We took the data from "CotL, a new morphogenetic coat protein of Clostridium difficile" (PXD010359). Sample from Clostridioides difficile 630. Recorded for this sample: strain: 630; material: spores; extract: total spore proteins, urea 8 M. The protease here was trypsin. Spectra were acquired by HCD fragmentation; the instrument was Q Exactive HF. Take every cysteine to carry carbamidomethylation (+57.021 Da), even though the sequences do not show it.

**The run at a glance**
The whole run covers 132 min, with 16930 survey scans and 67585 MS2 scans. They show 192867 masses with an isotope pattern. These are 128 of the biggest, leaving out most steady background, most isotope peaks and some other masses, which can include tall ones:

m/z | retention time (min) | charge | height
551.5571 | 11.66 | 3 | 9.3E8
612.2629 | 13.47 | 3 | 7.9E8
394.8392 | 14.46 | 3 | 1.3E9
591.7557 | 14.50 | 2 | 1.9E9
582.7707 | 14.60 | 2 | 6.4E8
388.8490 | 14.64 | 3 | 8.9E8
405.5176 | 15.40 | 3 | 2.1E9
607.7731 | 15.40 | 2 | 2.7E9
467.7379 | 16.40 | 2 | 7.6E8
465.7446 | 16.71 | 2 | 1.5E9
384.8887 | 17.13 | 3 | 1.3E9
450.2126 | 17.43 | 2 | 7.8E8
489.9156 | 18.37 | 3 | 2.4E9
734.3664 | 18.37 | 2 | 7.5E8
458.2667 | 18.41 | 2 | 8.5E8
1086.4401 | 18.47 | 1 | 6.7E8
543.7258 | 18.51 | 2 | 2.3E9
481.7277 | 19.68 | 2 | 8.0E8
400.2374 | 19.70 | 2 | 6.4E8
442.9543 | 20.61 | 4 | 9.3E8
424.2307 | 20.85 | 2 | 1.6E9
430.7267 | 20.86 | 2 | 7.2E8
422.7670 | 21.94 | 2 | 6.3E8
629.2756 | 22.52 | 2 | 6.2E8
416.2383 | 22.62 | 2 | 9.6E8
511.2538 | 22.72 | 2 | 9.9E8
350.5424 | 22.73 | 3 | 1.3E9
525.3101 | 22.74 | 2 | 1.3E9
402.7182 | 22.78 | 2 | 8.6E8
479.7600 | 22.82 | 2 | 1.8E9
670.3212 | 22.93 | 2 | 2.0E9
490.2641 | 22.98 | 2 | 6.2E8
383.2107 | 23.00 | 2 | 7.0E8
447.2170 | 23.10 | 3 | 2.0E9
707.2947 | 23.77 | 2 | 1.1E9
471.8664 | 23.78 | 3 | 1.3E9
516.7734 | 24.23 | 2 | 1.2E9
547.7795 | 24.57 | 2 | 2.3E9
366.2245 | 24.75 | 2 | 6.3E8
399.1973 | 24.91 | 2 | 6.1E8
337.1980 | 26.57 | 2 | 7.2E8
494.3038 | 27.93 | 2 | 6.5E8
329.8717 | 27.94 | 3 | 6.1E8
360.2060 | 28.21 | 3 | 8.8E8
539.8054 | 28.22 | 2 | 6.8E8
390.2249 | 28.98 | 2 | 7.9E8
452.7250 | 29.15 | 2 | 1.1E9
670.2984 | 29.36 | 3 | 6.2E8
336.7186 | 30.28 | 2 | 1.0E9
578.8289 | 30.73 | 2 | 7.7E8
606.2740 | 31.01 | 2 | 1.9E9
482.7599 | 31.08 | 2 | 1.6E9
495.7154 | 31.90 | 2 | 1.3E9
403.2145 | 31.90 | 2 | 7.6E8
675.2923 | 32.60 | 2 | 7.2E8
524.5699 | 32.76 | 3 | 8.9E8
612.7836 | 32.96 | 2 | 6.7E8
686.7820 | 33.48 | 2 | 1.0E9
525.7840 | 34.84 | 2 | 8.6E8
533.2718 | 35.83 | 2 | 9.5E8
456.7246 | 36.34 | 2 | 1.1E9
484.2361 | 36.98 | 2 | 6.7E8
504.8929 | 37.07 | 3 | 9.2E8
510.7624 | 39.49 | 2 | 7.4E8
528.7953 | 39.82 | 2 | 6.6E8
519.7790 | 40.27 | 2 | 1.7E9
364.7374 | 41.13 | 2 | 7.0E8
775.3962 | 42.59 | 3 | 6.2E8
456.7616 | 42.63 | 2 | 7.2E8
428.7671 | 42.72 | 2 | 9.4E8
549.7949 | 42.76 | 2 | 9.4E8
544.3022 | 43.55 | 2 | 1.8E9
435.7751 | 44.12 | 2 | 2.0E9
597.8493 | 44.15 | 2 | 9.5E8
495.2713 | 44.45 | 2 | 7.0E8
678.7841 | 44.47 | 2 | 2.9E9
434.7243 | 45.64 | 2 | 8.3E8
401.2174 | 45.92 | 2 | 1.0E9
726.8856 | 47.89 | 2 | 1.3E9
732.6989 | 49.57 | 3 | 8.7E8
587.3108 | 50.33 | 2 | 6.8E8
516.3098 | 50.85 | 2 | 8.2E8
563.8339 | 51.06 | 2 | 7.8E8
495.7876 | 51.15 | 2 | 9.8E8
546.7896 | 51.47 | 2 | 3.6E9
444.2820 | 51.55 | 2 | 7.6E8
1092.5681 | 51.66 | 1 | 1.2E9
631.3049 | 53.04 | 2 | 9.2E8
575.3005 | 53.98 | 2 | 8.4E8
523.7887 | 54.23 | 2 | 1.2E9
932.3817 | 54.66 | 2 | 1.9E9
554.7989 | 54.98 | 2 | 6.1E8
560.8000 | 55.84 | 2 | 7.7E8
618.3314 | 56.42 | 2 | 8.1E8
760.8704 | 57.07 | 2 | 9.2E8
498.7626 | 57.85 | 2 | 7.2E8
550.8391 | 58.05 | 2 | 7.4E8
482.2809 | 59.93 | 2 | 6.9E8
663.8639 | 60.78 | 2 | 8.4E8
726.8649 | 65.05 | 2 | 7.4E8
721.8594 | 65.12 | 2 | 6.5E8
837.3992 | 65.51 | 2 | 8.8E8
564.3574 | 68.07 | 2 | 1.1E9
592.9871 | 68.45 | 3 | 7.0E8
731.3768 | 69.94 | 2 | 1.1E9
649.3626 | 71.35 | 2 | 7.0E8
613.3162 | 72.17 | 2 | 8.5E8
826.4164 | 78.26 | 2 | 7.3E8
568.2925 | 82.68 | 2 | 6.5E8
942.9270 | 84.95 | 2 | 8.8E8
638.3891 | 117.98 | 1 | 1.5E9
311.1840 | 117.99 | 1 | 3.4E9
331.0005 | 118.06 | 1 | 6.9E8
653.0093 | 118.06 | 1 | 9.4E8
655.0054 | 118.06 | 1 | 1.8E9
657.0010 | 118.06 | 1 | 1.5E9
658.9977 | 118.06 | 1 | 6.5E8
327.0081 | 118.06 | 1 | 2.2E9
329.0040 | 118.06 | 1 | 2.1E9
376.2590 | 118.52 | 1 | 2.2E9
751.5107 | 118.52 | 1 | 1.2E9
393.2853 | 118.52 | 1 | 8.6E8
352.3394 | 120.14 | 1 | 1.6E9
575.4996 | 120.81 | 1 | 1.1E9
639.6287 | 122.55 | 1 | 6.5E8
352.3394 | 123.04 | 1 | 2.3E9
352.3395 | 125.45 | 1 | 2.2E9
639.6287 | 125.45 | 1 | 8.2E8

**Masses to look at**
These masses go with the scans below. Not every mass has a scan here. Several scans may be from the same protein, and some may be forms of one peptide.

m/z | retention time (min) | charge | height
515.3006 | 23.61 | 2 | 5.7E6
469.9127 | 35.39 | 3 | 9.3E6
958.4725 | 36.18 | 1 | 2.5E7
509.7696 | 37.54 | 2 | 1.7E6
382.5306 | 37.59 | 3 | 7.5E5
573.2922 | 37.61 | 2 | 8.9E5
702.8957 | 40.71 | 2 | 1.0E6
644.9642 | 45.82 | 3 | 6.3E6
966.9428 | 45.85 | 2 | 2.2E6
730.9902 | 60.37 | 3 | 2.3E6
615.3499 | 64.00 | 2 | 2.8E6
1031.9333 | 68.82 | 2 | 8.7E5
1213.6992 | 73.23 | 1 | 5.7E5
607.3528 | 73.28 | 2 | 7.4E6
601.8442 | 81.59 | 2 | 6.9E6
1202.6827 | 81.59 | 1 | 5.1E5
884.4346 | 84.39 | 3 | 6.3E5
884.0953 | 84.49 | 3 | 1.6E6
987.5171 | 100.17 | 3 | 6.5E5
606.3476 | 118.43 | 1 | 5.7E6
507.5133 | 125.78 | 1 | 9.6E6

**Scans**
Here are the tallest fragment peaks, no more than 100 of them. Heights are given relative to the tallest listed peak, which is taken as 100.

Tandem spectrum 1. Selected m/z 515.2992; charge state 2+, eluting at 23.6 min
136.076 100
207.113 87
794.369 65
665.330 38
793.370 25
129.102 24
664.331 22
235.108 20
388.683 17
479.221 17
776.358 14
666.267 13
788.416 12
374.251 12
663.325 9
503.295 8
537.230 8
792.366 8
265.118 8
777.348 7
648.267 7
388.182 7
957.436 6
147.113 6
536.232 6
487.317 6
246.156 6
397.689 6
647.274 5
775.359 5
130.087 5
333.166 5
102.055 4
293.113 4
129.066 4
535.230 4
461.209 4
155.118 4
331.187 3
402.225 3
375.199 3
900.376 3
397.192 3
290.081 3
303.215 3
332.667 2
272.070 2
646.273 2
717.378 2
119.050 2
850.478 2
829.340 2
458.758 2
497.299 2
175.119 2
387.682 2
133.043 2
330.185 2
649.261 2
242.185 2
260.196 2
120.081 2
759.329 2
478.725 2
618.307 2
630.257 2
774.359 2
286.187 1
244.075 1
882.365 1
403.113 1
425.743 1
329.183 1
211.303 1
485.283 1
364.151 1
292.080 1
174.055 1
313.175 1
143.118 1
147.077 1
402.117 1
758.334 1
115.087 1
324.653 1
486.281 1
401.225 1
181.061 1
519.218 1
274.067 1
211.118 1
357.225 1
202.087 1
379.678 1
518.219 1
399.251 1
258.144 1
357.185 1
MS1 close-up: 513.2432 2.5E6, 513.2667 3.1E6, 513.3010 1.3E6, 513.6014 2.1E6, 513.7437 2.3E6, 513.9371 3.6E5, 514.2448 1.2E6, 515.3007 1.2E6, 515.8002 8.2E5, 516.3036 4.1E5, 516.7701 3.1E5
Peptide: LKAVNDELK
Est. probability: 80%
Competing matches: other (20%)
Protein: NAD(P)-binding protein (CD630_24130, Q182A2), if the peptide is right
Annotated peaks:
* 102.055 = immonium E
* 129.102 = y1-H2O
* 130.087 = y1-NH3
* 147.113 = y1
* 242.185 = b2
* 260.196 = y2
* 458.758 = y8++
* 618.307 = y5
* 717.378 = y6
* 788.416 = y7

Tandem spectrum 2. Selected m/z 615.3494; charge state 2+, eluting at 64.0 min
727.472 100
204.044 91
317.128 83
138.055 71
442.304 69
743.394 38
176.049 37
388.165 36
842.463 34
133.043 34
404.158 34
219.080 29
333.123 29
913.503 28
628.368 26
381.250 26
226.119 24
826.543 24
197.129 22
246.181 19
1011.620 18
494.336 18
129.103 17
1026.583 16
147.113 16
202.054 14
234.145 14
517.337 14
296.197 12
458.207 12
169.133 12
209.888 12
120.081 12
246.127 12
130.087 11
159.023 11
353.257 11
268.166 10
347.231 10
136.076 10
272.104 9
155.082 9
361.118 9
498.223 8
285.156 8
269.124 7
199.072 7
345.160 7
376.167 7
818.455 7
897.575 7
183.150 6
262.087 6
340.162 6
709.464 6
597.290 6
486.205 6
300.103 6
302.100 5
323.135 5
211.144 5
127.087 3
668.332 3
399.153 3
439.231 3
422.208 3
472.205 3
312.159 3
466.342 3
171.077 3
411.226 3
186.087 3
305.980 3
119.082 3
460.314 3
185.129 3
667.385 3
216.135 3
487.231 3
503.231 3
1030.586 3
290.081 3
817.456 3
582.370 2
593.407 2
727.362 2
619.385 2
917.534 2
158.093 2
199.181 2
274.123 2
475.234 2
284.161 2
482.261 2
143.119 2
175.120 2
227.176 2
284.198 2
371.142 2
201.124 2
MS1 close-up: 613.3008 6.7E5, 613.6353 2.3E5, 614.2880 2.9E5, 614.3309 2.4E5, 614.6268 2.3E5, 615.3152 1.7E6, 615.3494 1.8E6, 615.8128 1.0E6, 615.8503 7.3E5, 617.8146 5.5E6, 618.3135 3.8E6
Peptide: AM[+15.9949]NAVPIGLISK
Est. probability: 99%
Competing matches: none close
Protein: NAD(P)-binding protein (CD630_24130, Q182A2)
Annotated peaks:
* 129.103 = y1-H2O
* 130.087 = y1-NH3
* 147.113 = y1
* 155.082 = b2-CH4SO
* 216.135 = y2-H2O
* 219.080 = b2
* 234.145 = y2
* 268.166 = int AVP
* 269.124 = b3-CH4SO
* 284.198 = int IGL
* 285.156 = int NAV
* 333.123 = b3
* 340.162 = b4-CH4SO
* 347.231 = y3
* 376.167 = a4
* 381.250 = int AVPI
* 404.158 = b4
* 439.231 = b5-CH4SO
* 442.304 = y4-H2O
* 460.314 = y4
* 475.234 = a5
* 486.205 = b5-NH3
* 494.336 = int PIGLI
* 503.231 = b5
* 517.337 = y5
* 709.464 = y7-H2O
* 727.472 = y7
* 826.543 = y8
* 897.575 = y9
* 1011.620 = y10

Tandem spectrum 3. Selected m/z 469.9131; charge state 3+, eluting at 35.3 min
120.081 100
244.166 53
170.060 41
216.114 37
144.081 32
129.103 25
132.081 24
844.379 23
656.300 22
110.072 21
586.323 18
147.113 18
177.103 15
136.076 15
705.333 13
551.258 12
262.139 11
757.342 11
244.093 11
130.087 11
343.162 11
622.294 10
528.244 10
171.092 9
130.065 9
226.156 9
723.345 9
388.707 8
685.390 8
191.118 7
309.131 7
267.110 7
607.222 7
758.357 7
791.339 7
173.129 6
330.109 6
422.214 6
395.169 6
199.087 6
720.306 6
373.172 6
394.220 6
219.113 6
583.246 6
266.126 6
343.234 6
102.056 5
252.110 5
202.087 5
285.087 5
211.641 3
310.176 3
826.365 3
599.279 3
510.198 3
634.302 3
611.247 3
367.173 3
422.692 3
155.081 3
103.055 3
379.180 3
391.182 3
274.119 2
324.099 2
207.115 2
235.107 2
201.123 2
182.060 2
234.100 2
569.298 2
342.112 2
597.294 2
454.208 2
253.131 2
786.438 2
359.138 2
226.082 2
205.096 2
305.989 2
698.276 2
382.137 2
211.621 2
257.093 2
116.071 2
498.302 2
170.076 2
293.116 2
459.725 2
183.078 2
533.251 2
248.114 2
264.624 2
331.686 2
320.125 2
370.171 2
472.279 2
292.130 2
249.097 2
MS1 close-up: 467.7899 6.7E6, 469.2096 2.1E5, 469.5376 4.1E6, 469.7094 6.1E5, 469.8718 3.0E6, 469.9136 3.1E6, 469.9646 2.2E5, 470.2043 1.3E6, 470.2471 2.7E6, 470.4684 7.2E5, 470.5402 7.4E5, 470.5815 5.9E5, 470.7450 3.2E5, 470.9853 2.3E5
Peptide: GGHGIEATVNEVPK
Est. probability: 99%
Competing matches: none close
Protein: NAD(P)-binding protein (CD630_24130, Q182A2)
Annotated peaks:
* 102.056 = immonium E
* 110.072 = immonium H
* 129.103 = y1-H2O
* 130.087 = y1-NH3
* 147.113 = y1
* 226.156 = y2-H2O
* 234.100 = b3-H2O
* 244.166 = y2
* 252.110 = b3
* 309.131 = b4
* 343.162 = int VNE
* 343.234 = y3
* 394.220 = a5
* 422.214 = b5
* 459.725 = b10-H2O++
* 472.279 = y4
* 533.251 = b11++
* 551.258 = b6
* 569.298 = y5-NH3
* 586.323 = y5
* 622.294 = b7
* 685.390 = y6
* 705.333 = b8-H2O
* 723.345 = b8
* 786.438 = y7

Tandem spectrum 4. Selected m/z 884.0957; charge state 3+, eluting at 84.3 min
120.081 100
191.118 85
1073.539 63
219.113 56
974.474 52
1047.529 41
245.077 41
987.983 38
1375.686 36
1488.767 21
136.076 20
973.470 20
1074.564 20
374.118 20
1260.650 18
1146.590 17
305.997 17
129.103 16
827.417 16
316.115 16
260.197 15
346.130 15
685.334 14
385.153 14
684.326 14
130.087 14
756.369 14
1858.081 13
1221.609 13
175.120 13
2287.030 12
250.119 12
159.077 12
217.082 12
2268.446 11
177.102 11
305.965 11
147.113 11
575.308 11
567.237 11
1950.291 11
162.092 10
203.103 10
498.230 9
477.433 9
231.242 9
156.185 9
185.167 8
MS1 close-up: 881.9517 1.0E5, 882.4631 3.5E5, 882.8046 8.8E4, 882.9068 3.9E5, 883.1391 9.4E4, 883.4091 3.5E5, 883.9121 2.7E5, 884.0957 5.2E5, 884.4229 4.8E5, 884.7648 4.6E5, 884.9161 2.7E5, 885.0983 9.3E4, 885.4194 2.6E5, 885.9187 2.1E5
Peptide: AFTDAGIDEEIIDNVTNEKDAEIK
Est. probability: 90%
Competing matches: none close
Protein: NAD(P)-binding protein (CD630_24130, Q182A2)
Annotated peaks:
* 120.081 = immonium F
* 129.103 = y1-H2O
* 130.087 = y1-NH3
* 147.113 = y1
* 191.118 = a2
* 217.082 = int TD
* 219.113 = b2
* 245.077 = int DE
* 260.197 = y2
* 316.115 = int DAE
* 374.118 = int DEE
* 575.308 = y5
* 987.983 = y17++
* 1047.529 = y9
* 1146.590 = y10
* 1260.650 = y11
* 1375.686 = y12
* 1488.767 = y13

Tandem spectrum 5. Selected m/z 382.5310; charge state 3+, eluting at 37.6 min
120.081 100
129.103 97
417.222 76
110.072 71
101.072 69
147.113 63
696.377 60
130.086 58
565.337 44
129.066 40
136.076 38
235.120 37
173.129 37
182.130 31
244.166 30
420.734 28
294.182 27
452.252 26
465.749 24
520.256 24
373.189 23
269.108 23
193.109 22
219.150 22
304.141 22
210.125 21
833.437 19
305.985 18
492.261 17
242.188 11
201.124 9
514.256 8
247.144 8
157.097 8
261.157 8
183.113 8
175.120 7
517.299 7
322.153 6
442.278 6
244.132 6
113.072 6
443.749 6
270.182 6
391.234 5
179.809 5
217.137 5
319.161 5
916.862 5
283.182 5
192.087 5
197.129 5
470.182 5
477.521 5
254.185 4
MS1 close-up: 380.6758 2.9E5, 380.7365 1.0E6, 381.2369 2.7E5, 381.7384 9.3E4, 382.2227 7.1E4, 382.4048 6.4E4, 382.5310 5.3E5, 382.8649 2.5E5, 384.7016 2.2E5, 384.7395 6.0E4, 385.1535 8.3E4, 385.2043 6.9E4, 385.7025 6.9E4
Peptide: GASPHMIASFK
Est. probability: 99%
Competing matches: none close
Protein: NAD(P)-binding protein (CD630_24130, Q182A2)
Annotated peaks:
* 101.072 = a2
* 110.072 = immonium H
* 120.081 = immonium F
* 129.066 = b2
* 129.103 = y1-H2O
* 130.086 = y1-NH3
* 147.113 = y1
* 235.120 = int PH
* 269.108 = int HM
* 294.182 = y2
* 304.141 = int SPH-H2O
* 322.153 = int SPH
* 417.222 = y7++
* 452.252 = y4
* 465.749 = y8++
* 565.337 = y5
* 696.377 = y6
* 833.437 = y7

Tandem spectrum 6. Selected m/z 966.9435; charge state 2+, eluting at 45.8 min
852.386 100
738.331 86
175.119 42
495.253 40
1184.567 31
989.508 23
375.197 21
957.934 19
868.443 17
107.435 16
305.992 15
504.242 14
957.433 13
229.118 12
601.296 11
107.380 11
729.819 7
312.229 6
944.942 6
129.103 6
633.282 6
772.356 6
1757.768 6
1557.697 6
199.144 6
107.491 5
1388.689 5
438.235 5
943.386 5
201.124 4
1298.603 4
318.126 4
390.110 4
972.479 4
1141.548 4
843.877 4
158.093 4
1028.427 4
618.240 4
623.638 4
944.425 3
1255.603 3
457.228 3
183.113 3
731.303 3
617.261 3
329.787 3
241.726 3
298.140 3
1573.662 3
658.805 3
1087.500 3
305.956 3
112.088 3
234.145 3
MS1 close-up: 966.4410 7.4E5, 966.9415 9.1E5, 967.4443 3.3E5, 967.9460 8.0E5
Peptide: LDLDCNPDTVREEAER at M+1
Est. probability: 99%
Competing matches: none close
Protein: NAD(P)-binding protein (CD630_24130, Q182A2)
Annotated peaks:
* 112.088 = immonium R-NH3
* 158.093 = y1-NH3
* 175.119 = y1
* 201.124 = a2
* 229.118 = b2
* 375.197 = y3
* 390.110 = int DCN
* 457.228 = b4
* 495.253 = y8++
* 504.242 = y4
* 601.296 = y10++
* 617.261 = b5
* 633.282 = y5
* 729.819 = y12-NH3++
* 731.303 = b6
* 738.331 = y12++
* 772.356 = y6-NH3
* 843.877 = y14-NH3++
* 852.386 = y14++
* 943.386 = b8
* 957.433 = precursor-H2O++
* 957.934 = precursor-NH3++
* 972.479 = y8-NH3
* 989.508 = y8
* 1087.500 = y9-NH3
* 1184.567 = y10-NH3
* 1298.603 = y11-NH3
* 1557.697 = b13
* 1573.662 = y13-NH3
* 1757.768 = b15

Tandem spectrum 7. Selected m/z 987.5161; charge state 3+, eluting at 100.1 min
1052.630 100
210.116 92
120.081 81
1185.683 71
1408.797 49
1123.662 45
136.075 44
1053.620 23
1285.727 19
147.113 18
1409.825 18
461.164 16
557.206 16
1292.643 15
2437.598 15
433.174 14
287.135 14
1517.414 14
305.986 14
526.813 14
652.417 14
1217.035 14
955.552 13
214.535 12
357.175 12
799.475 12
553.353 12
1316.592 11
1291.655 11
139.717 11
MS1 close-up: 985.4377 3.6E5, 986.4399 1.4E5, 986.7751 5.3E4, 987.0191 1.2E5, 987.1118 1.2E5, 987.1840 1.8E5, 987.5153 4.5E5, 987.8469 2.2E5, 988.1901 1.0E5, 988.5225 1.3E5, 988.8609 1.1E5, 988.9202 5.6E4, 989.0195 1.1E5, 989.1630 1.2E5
Peptide: SEGGVLDNYGVVDFVN[+0.9840]GIAPGVFVVVAHK at M+1
Est. probability: 85%
Competing matches: other (15%)
Protein: NAD(P)-binding protein (CD630_24130, Q182A2)
Annotated peaks:
* 120.081 = immonium F
* 136.075 = immonium Y
* 147.113 = y1
* 357.175 = int N[+0.9840]GIA
* 526.813 = y10++
* 553.353 = y5
* 652.417 = y6
* 799.475 = y7
* 1052.630 = y10
* 1123.662 = y11
* 1408.797 = y14

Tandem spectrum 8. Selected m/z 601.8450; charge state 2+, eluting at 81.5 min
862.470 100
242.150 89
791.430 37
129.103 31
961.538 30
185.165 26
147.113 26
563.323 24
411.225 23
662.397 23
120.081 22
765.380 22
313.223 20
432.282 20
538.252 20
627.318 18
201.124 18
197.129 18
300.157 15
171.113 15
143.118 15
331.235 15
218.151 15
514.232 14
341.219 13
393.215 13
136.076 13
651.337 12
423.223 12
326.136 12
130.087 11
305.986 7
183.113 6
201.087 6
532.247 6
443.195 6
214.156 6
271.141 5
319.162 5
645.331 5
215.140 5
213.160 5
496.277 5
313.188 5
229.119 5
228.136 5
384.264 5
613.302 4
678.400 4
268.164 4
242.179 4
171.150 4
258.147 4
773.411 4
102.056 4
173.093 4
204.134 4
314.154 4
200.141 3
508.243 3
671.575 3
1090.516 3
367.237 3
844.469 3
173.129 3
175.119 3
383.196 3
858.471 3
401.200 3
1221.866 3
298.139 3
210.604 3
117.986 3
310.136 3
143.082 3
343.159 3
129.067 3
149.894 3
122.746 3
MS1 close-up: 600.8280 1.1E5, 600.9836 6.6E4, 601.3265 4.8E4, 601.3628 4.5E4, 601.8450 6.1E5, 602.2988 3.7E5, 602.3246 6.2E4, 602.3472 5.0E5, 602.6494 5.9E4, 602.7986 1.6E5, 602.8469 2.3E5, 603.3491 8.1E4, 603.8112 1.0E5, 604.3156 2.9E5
Peptide: AGLVAEVMTIAK
Est. probability: 99%
Competing matches: none close
Protein: NAD(P)-binding protein (CD630_24130, Q182A2)
Annotated peaks:
* 102.056 = immonium E
* 129.067 = b2
* 129.103 = y1-H2O
* 130.087 = y1-NH3
* 143.118 = int GL-CO
* 147.113 = y1
* 171.113 = int GL
* 173.093 = int AE-CO
* 185.165 = int LV-CO
* 197.129 = int TI-H2O
* 200.141 = y2-H2O
* 201.087 = int AE
* 201.124 = y2-NH3
* 213.160 = int LV
* 214.156 = a3
* 215.140 = int TI
* 218.151 = y2
* 229.119 = int EV
* 242.150 = b3
* 300.157 = int VAE
* 313.223 = y3-H2O
* 331.235 = y3
* 341.219 = b4
* 423.223 = y8-NH3++
* 432.282 = y4
* 563.323 = y5
* 662.397 = y6
* 791.430 = y7
* 844.469 = y8-H2O
* 862.470 = y8
* 961.538 = y9

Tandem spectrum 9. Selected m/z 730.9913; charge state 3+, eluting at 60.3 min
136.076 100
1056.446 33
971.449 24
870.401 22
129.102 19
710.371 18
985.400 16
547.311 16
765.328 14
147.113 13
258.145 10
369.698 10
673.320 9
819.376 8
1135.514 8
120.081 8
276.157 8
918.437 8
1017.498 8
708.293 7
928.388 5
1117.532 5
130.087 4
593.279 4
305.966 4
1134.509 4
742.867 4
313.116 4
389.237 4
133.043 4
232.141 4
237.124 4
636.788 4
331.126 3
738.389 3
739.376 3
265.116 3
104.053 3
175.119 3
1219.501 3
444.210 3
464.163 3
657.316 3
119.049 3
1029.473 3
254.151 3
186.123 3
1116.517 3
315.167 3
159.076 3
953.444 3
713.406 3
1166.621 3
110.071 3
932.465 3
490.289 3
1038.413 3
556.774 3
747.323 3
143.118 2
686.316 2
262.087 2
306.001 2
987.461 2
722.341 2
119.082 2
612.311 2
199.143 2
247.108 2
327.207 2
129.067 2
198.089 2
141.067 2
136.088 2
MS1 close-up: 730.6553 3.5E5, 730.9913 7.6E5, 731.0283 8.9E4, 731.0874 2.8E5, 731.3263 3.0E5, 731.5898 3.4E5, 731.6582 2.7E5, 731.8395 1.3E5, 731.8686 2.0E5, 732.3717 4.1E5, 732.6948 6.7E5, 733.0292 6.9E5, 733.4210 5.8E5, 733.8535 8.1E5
Peptide: KGEFMDGYGAYTCYGTIEK at M+1
Est. probability: 99%
Competing matches: none close
Protein: NAD(P)-binding protein (CD630_24130, Q182A2)
Annotated peaks:
* 104.053 = immonium M
* 120.081 = immonium F
* 129.067 = int GA
* 129.102 = y1-H2O
* 130.087 = y1-NH3
* 133.043 = immonium C(cam)
* 136.076 = immonium Y
* 141.067 = int GT-H2O
* 147.113 = y1
* 159.076 = int GT
* 186.123 = b2
* 237.124 = int YT-CO
* 247.108 = int YT-H2O
* 258.145 = y2-H2O
* 262.087 = int TC
* 265.116 = int YT
* 276.157 = y2
* 315.167 = b3
* 389.237 = y3
* 490.289 = y4
* 547.311 = y5
* 593.279 = b5
* 708.293 = b6
* 710.371 = y6
* 747.323 = b7-H2O
* 765.328 = b7
* 870.401 = y7
* 928.388 = b8
* 953.444 = y8-H2O
* 971.449 = y8
* 985.400 = b9
* 1056.446 = b10
* 1116.517 = y9-H2O
* 1134.509 = y9
* 1135.514 = y9 isotope
* 1219.501 = b11

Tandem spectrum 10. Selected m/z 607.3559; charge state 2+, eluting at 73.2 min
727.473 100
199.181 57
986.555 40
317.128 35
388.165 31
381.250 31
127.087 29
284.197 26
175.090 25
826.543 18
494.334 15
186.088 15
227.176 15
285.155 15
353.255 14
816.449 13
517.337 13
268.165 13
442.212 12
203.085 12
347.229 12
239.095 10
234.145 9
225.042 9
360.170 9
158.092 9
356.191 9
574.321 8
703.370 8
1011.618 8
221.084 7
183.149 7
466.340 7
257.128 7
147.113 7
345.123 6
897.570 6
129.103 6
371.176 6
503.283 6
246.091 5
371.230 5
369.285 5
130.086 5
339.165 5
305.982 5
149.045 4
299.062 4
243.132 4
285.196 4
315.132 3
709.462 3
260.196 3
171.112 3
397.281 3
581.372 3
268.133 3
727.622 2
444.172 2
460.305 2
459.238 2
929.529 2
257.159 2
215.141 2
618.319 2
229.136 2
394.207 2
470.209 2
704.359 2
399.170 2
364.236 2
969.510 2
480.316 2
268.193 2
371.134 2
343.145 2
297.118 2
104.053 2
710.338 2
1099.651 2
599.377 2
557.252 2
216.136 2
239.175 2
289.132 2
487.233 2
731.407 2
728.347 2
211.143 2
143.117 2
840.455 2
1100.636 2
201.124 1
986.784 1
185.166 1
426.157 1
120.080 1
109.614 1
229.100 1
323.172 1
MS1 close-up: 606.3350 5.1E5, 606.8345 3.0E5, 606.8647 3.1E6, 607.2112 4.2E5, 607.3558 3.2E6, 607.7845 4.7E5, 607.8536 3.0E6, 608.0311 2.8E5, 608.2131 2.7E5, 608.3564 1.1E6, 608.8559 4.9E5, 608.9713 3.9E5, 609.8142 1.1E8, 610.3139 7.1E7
Against scan 2, the neutral mass is about 15.99 Da lighter. Recurring here: scan 2's y1, y2, y3, y5, y7, y8, y9 and y10. Shifted by that mass: scan 2's b3 to 317.128, b4 to 388.165, b5 to 487.233.
Peptide: AMNAVPIGLISK
Est. probability: 90%
Competing matches: none close
Protein: NAD(P)-binding protein (CD630_24130, Q182A2)
Annotated peaks:
* 104.053 = immonium M
* 129.103 = y1-H2O
* 130.086 = y1-NH3
* 147.113 = y1
* 175.090 = a2
* 203.085 = b2
* 216.136 = y2-H2O
* 234.145 = y2
* 268.165 = int AVP
* 284.197 = int IGL
* 285.155 = int NAV
* 289.132 = a3
* 317.128 = b3
* 347.229 = y3
* 360.170 = a4
* 364.236 = y7++
* 371.134 = b4-NH3
* 371.230 = int GLIS
* 381.250 = int AVPI
* 388.165 = b4
* 397.281 = int IGLI
* 459.238 = a5
* 470.209 = b5-NH3
* 487.233 = b5
* 494.334 = int PIGLI
* 517.337 = y5
* 709.462 = y7-H2O
* 727.473 = y7
* 826.543 = y8
* 897.570 = y9
* 1011.618 = y10

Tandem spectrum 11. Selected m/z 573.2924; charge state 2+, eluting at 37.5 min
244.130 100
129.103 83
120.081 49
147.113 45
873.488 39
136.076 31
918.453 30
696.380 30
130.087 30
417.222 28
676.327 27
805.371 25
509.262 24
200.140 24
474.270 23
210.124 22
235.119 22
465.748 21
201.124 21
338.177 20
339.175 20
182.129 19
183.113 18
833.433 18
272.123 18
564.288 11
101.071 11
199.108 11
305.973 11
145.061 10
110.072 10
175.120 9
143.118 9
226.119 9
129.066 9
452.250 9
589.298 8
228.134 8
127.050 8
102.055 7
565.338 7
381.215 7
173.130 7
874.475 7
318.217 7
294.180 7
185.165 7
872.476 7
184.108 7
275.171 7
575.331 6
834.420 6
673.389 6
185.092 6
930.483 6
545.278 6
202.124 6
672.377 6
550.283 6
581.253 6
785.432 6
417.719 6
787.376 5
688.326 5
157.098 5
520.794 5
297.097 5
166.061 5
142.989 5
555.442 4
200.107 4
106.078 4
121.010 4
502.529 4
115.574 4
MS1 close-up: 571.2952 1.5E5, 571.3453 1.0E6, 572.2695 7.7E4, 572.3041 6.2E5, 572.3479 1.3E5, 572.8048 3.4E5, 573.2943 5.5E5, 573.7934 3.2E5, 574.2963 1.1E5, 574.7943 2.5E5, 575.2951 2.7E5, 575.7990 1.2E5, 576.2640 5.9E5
Same neutral mass as scan 5, at another charge and at about the same time. The peaks in common include that scan's y1, y2, y4, y5, y6, y7, y7++ and y8++.
Peptide: GASPHMIASFK
Est. probability: 99%
Competing matches: none close
Protein: NAD(P)-binding protein (CD630_24130, Q182A2)
Annotated peaks:
* 101.071 = a2
* 110.072 = immonium H
* 120.081 = immonium F
* 129.066 = b2
* 129.103 = y1-H2O
* 130.087 = y1-NH3
* 147.113 = y1
* 294.180 = y2
* 381.215 = y3
* 417.222 = y7++
* 452.250 = y4
* 465.748 = y8++
* 509.262 = y9++
* 550.283 = int PHMIA
* 564.288 = precursor-H2O++
* 565.338 = y5
* 581.253 = b6
* 676.327 = b7-H2O
* 696.380 = y6
* 833.433 = y7
* 930.483 = y8

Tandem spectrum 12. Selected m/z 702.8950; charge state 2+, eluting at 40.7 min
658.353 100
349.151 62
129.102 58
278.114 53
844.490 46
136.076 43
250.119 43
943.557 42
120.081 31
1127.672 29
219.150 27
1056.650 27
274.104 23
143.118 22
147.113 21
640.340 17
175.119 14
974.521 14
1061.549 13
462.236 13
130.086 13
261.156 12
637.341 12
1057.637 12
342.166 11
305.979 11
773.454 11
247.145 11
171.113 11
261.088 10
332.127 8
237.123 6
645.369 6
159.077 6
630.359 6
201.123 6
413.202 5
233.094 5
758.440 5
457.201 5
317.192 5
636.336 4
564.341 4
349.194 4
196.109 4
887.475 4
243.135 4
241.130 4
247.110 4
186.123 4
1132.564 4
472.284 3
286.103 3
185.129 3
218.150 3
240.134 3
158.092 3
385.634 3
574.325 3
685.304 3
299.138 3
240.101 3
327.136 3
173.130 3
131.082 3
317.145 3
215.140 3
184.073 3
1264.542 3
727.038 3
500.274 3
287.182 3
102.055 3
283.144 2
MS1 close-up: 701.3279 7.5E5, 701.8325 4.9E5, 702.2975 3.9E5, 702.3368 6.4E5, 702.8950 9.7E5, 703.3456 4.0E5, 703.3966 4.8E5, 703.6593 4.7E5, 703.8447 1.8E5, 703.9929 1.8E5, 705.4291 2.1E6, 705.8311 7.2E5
Peptide: NYALVAQQELKK
Est. probability: 99%
Competing matches: none close
Protein: ABC-type transport system, oligopeptide-family solute-binding protein (appA, Q183A6)
Annotated peaks:
* 102.055 = immonium E
* 129.102 = y1-H2O
* 130.086 = y1-NH3
* 136.076 = immonium Y
* 143.118 = int VA-CO
* 147.113 = y1
* 171.113 = int VA
* 185.129 = int AL
* 215.140 = int EL-CO
* 243.135 = int EL
* 250.119 = a2
* 261.088 = b2-NH3
* 278.114 = b2
* 332.127 = b3-NH3
* 349.151 = b3
* 457.201 = int AQQE
* 462.236 = b4
* 472.284 = y8++
* 564.341 = y10++
* 773.454 = y6
* 844.490 = y7
* 943.557 = y8
* 1056.650 = y9
* 1127.672 = y10

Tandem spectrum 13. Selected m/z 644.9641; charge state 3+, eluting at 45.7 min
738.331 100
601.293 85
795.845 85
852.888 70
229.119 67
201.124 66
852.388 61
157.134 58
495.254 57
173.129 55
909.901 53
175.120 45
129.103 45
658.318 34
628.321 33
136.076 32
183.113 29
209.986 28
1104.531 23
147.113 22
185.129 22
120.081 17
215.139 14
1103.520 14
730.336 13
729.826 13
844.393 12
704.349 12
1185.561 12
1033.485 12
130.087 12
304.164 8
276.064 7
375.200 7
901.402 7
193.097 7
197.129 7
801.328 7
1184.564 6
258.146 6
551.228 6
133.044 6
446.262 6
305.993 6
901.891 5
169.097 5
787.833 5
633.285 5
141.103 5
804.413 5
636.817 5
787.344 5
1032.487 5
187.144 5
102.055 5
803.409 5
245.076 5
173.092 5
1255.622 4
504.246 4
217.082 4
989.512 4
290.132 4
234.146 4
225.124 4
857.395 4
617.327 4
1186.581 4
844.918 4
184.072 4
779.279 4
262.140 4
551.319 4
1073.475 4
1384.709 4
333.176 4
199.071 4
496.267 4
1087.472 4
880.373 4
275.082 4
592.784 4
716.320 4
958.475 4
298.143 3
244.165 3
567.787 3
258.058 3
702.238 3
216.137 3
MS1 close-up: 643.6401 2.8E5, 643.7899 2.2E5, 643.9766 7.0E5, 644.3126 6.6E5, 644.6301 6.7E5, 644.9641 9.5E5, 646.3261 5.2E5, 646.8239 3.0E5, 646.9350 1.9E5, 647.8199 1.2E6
Peptide: LDLDCNPDTVREEAER at M+1
Est. probability: 99%
Competing matches: none close
Protein: NAD(P)-binding protein (CD630_24130, Q182A2)
Annotated peaks:
* 102.055 = immonium E
* 133.044 = immonium C(cam)
* 175.120 = y1
* 199.071 = int DT-H2O
* 201.124 = a2
* 217.082 = int DT
* 229.119 = b2
* 275.082 = int CN
* 276.064 = int DC
* 304.164 = y2
* 375.200 = y3
* 495.254 = y8++
* 504.246 = y4
* 592.784 = y10-NH3++
* 601.293 = y10++
* 633.285 = y5
* 658.318 = y11++
* 729.826 = y12-NH3++
* 738.331 = y12++
* 795.845 = y13++
* 852.388 = y14++
* 852.888 = y14++ isotope
* 909.901 = y15++
* 989.512 = y8
* 1104.531 = y9
* 1184.564 = y10-NH3
* 1185.561 = y10-NH3 isotope

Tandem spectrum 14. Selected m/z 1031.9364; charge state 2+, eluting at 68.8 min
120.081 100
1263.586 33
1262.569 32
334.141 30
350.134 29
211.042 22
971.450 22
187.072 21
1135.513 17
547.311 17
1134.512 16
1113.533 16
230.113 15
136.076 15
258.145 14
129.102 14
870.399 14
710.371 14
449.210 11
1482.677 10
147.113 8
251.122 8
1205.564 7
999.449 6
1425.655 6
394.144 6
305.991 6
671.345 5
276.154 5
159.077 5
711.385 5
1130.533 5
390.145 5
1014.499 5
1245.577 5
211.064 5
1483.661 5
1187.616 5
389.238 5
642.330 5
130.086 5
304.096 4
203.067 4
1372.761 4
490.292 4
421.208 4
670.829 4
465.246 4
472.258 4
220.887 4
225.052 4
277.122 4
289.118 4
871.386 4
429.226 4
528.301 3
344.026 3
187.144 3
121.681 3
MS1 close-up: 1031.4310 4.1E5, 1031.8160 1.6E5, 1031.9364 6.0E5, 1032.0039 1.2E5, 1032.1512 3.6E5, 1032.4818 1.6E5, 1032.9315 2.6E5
Peptide: GEFMDGYGAYTCYGTIEK at M+1
Est. probability: 99%
Competing matches: none close
Protein: NAD(P)-binding protein (CD630_24130, Q182A2)
Annotated peaks:
* 120.081 = immonium F
* 129.102 = y1-H2O
* 130.086 = y1-NH3
* 136.076 = immonium Y
* 147.113 = y1
* 159.077 = a2
* 187.072 = b2
* 258.145 = y2-H2O
* 276.154 = y2
* 304.096 = int MDG
* 334.141 = b3
* 389.238 = y3
* 394.144 = int FMD
* 490.292 = y4
* 547.311 = y5
* 710.371 = y6
* 870.399 = y7
* 971.450 = y8
* 1134.512 = y9
* 1135.513 = y9 isotope
* 1205.564 = y10
* 1262.569 = y11
* 1425.655 = y12
* 1482.677 = y13

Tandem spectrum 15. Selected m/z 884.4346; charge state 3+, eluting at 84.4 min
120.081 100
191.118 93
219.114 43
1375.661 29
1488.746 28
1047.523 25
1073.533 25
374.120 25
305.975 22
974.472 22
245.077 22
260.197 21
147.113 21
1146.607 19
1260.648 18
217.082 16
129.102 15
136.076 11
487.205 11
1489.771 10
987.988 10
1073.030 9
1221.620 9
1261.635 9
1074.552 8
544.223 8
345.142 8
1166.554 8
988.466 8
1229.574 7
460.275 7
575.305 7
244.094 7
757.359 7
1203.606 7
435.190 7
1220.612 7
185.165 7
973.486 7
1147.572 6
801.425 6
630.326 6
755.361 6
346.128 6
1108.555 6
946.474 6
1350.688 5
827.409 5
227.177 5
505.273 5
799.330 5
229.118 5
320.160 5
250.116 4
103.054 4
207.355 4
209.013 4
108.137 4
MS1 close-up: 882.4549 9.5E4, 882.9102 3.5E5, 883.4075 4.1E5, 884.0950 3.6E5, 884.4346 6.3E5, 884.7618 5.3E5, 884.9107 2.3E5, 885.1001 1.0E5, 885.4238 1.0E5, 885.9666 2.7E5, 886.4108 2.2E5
Peptide: AFTDAGIDEEIIDNVTNEKDAEIK at M+1
Est. probability: 99%
Competing matches: none close
Protein: NAD(P)-binding protein (CD630_24130, Q182A2)
Annotated peaks:
* 120.081 = immonium F
* 129.102 = y1-H2O
* 147.113 = y1
* 191.118 = a2
* 217.082 = int TD
* 219.114 = b2
* 227.177 = int II
* 229.118 = int ID
* 244.094 = int NE
* 245.077 = int DE
* 260.197 = y2
* 320.160 = b3
* 345.142 = int TNE
* 374.120 = int DEE
* 435.190 = b4
* 460.275 = y4
* 487.205 = int IDEE
* 575.305 = y5
* 801.425 = y14++
* 946.474 = y8
* 987.988 = y17++
* 1047.523 = y9
* 1073.030 = y19++
* 1073.533 = y19++ isotope
* 1108.555 = y20++
* 1146.607 = y10
* 1260.648 = y11
* 1375.661 = y12
* 1488.746 = y13

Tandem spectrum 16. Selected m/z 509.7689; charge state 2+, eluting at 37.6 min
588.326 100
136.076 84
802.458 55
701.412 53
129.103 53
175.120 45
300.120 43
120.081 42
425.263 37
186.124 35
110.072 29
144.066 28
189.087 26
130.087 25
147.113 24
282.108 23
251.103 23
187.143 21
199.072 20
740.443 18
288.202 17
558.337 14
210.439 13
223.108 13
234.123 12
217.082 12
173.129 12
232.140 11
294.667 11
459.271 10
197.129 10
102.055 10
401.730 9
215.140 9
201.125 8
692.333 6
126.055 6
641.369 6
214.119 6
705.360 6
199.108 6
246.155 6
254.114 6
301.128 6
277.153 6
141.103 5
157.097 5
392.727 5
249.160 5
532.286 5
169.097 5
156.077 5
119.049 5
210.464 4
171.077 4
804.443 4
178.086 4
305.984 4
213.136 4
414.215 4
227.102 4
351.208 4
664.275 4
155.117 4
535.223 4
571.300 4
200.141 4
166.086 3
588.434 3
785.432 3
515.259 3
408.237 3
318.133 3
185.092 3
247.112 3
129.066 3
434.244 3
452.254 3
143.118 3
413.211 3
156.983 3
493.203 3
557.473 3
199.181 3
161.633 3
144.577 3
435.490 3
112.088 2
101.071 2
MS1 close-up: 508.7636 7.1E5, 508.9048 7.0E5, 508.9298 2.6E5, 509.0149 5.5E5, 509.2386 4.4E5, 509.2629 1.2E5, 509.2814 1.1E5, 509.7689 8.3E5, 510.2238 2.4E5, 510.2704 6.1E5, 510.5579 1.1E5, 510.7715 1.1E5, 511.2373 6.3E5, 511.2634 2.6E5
Peptide: DTTLYHLR
Est. probability: 99%
Competing matches: none close
Protein: NAD(P)-binding protein (CD630_24130, Q182A2)
Annotated peaks:
* 110.072 = immonium H
* 112.088 = immonium R-NH3
* 136.076 = immonium Y
* 175.120 = y1
* 187.143 = int TL-CO
* 189.087 = a2
* 197.129 = int TL-H2O
* 199.072 = b2-H2O
* 215.140 = int TL
* 217.082 = b2
* 249.160 = int LY-CO
* 277.153 = int LY
* 288.202 = y2
* 294.667 = y4++
* 300.120 = b3-H2O
* 301.128 = int YH
* 318.133 = b3
* 351.208 = y5++
* 392.727 = y6-H2O++
* 401.730 = y6++
* 408.237 = y3-NH3
* 413.211 = b4-H2O
* 414.215 = int LYH
* 425.263 = y3
* 452.254 = y7++
* 515.259 = int TLYH
* 571.300 = y4-NH3
* 588.326 = y4
* 701.412 = y5
* 785.432 = y6-NH3
* 802.458 = y6

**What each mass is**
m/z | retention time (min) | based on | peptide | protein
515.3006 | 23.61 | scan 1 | LKAVNDELK (uncertain) | NAD(P)-binding protein (Q182A2), if the peptide is right
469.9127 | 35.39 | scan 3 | GGHGIEATVNEVPK | NAD(P)-binding protein (Q182A2)
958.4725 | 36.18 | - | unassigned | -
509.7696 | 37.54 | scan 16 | DTTLYHLR | NAD(P)-binding protein (Q182A2)
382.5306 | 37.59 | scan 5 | GASPHMIASFK | NAD(P)-binding protein (Q182A2)
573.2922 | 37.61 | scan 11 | GASPHMIASFK | NAD(P)-binding protein (Q182A2)
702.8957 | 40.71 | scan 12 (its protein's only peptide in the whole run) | NYALVAQQELKK | appA (rests on one peptide)
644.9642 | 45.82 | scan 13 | LDLDCNPDTVREEAER at M+1 | NAD(P)-binding protein (Q182A2)
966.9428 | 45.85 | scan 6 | LDLDCNPDTVREEAER at M+1 | NAD(P)-binding protein (Q182A2)
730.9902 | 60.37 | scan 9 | KGEFMDGYGAYTCYGTIEK at M+1 | NAD(P)-binding protein (Q182A2)
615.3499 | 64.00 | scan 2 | AM[+15.9949]NAVPIGLISK | NAD(P)-binding protein (Q182A2)
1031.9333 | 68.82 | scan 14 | GEFMDGYGAYTCYGTIEK at M+1 | NAD(P)-binding protein (Q182A2)
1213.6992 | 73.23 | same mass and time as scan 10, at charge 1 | AMNAVPIGLISK | NAD(P)-binding protein (Q182A2)
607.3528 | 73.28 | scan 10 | AMNAVPIGLISK | NAD(P)-binding protein (Q182A2)
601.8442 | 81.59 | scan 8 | AGLVAEVMTIAK | NAD(P)-binding protein (Q182A2)
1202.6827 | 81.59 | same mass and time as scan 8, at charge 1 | AGLVAEVMTIAK | NAD(P)-binding protein (Q182A2)
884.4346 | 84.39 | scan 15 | AFTDAGIDEEIIDNVTNEKDAEIK at M+1 | NAD(P)-binding protein (Q182A2)
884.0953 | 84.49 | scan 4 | AFTDAGIDEEIIDNVTNEKDAEIK | NAD(P)-binding protein (Q182A2)
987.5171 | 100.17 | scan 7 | SEGGVLDNYGVVDFVN[+0.9840]GIAPGVFVVVAHK at M+1 | NAD(P)-binding protein (Q182A2)
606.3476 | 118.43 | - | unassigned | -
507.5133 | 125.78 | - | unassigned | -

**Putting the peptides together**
- Scans 2, 3, 4, 5, 6, 7, 8, 9, 10, 11, 13, 14, 15 and 16: 10 peptides of NAD(P)-binding protein (CD630_24130, Q182A2). These scans cover residues 58-81, 191-206, 208-218, 242-255, 261-289, 340-351, 356-374, 380-391 and 415-422 of its 430 residues. Scan 1 may belong here too.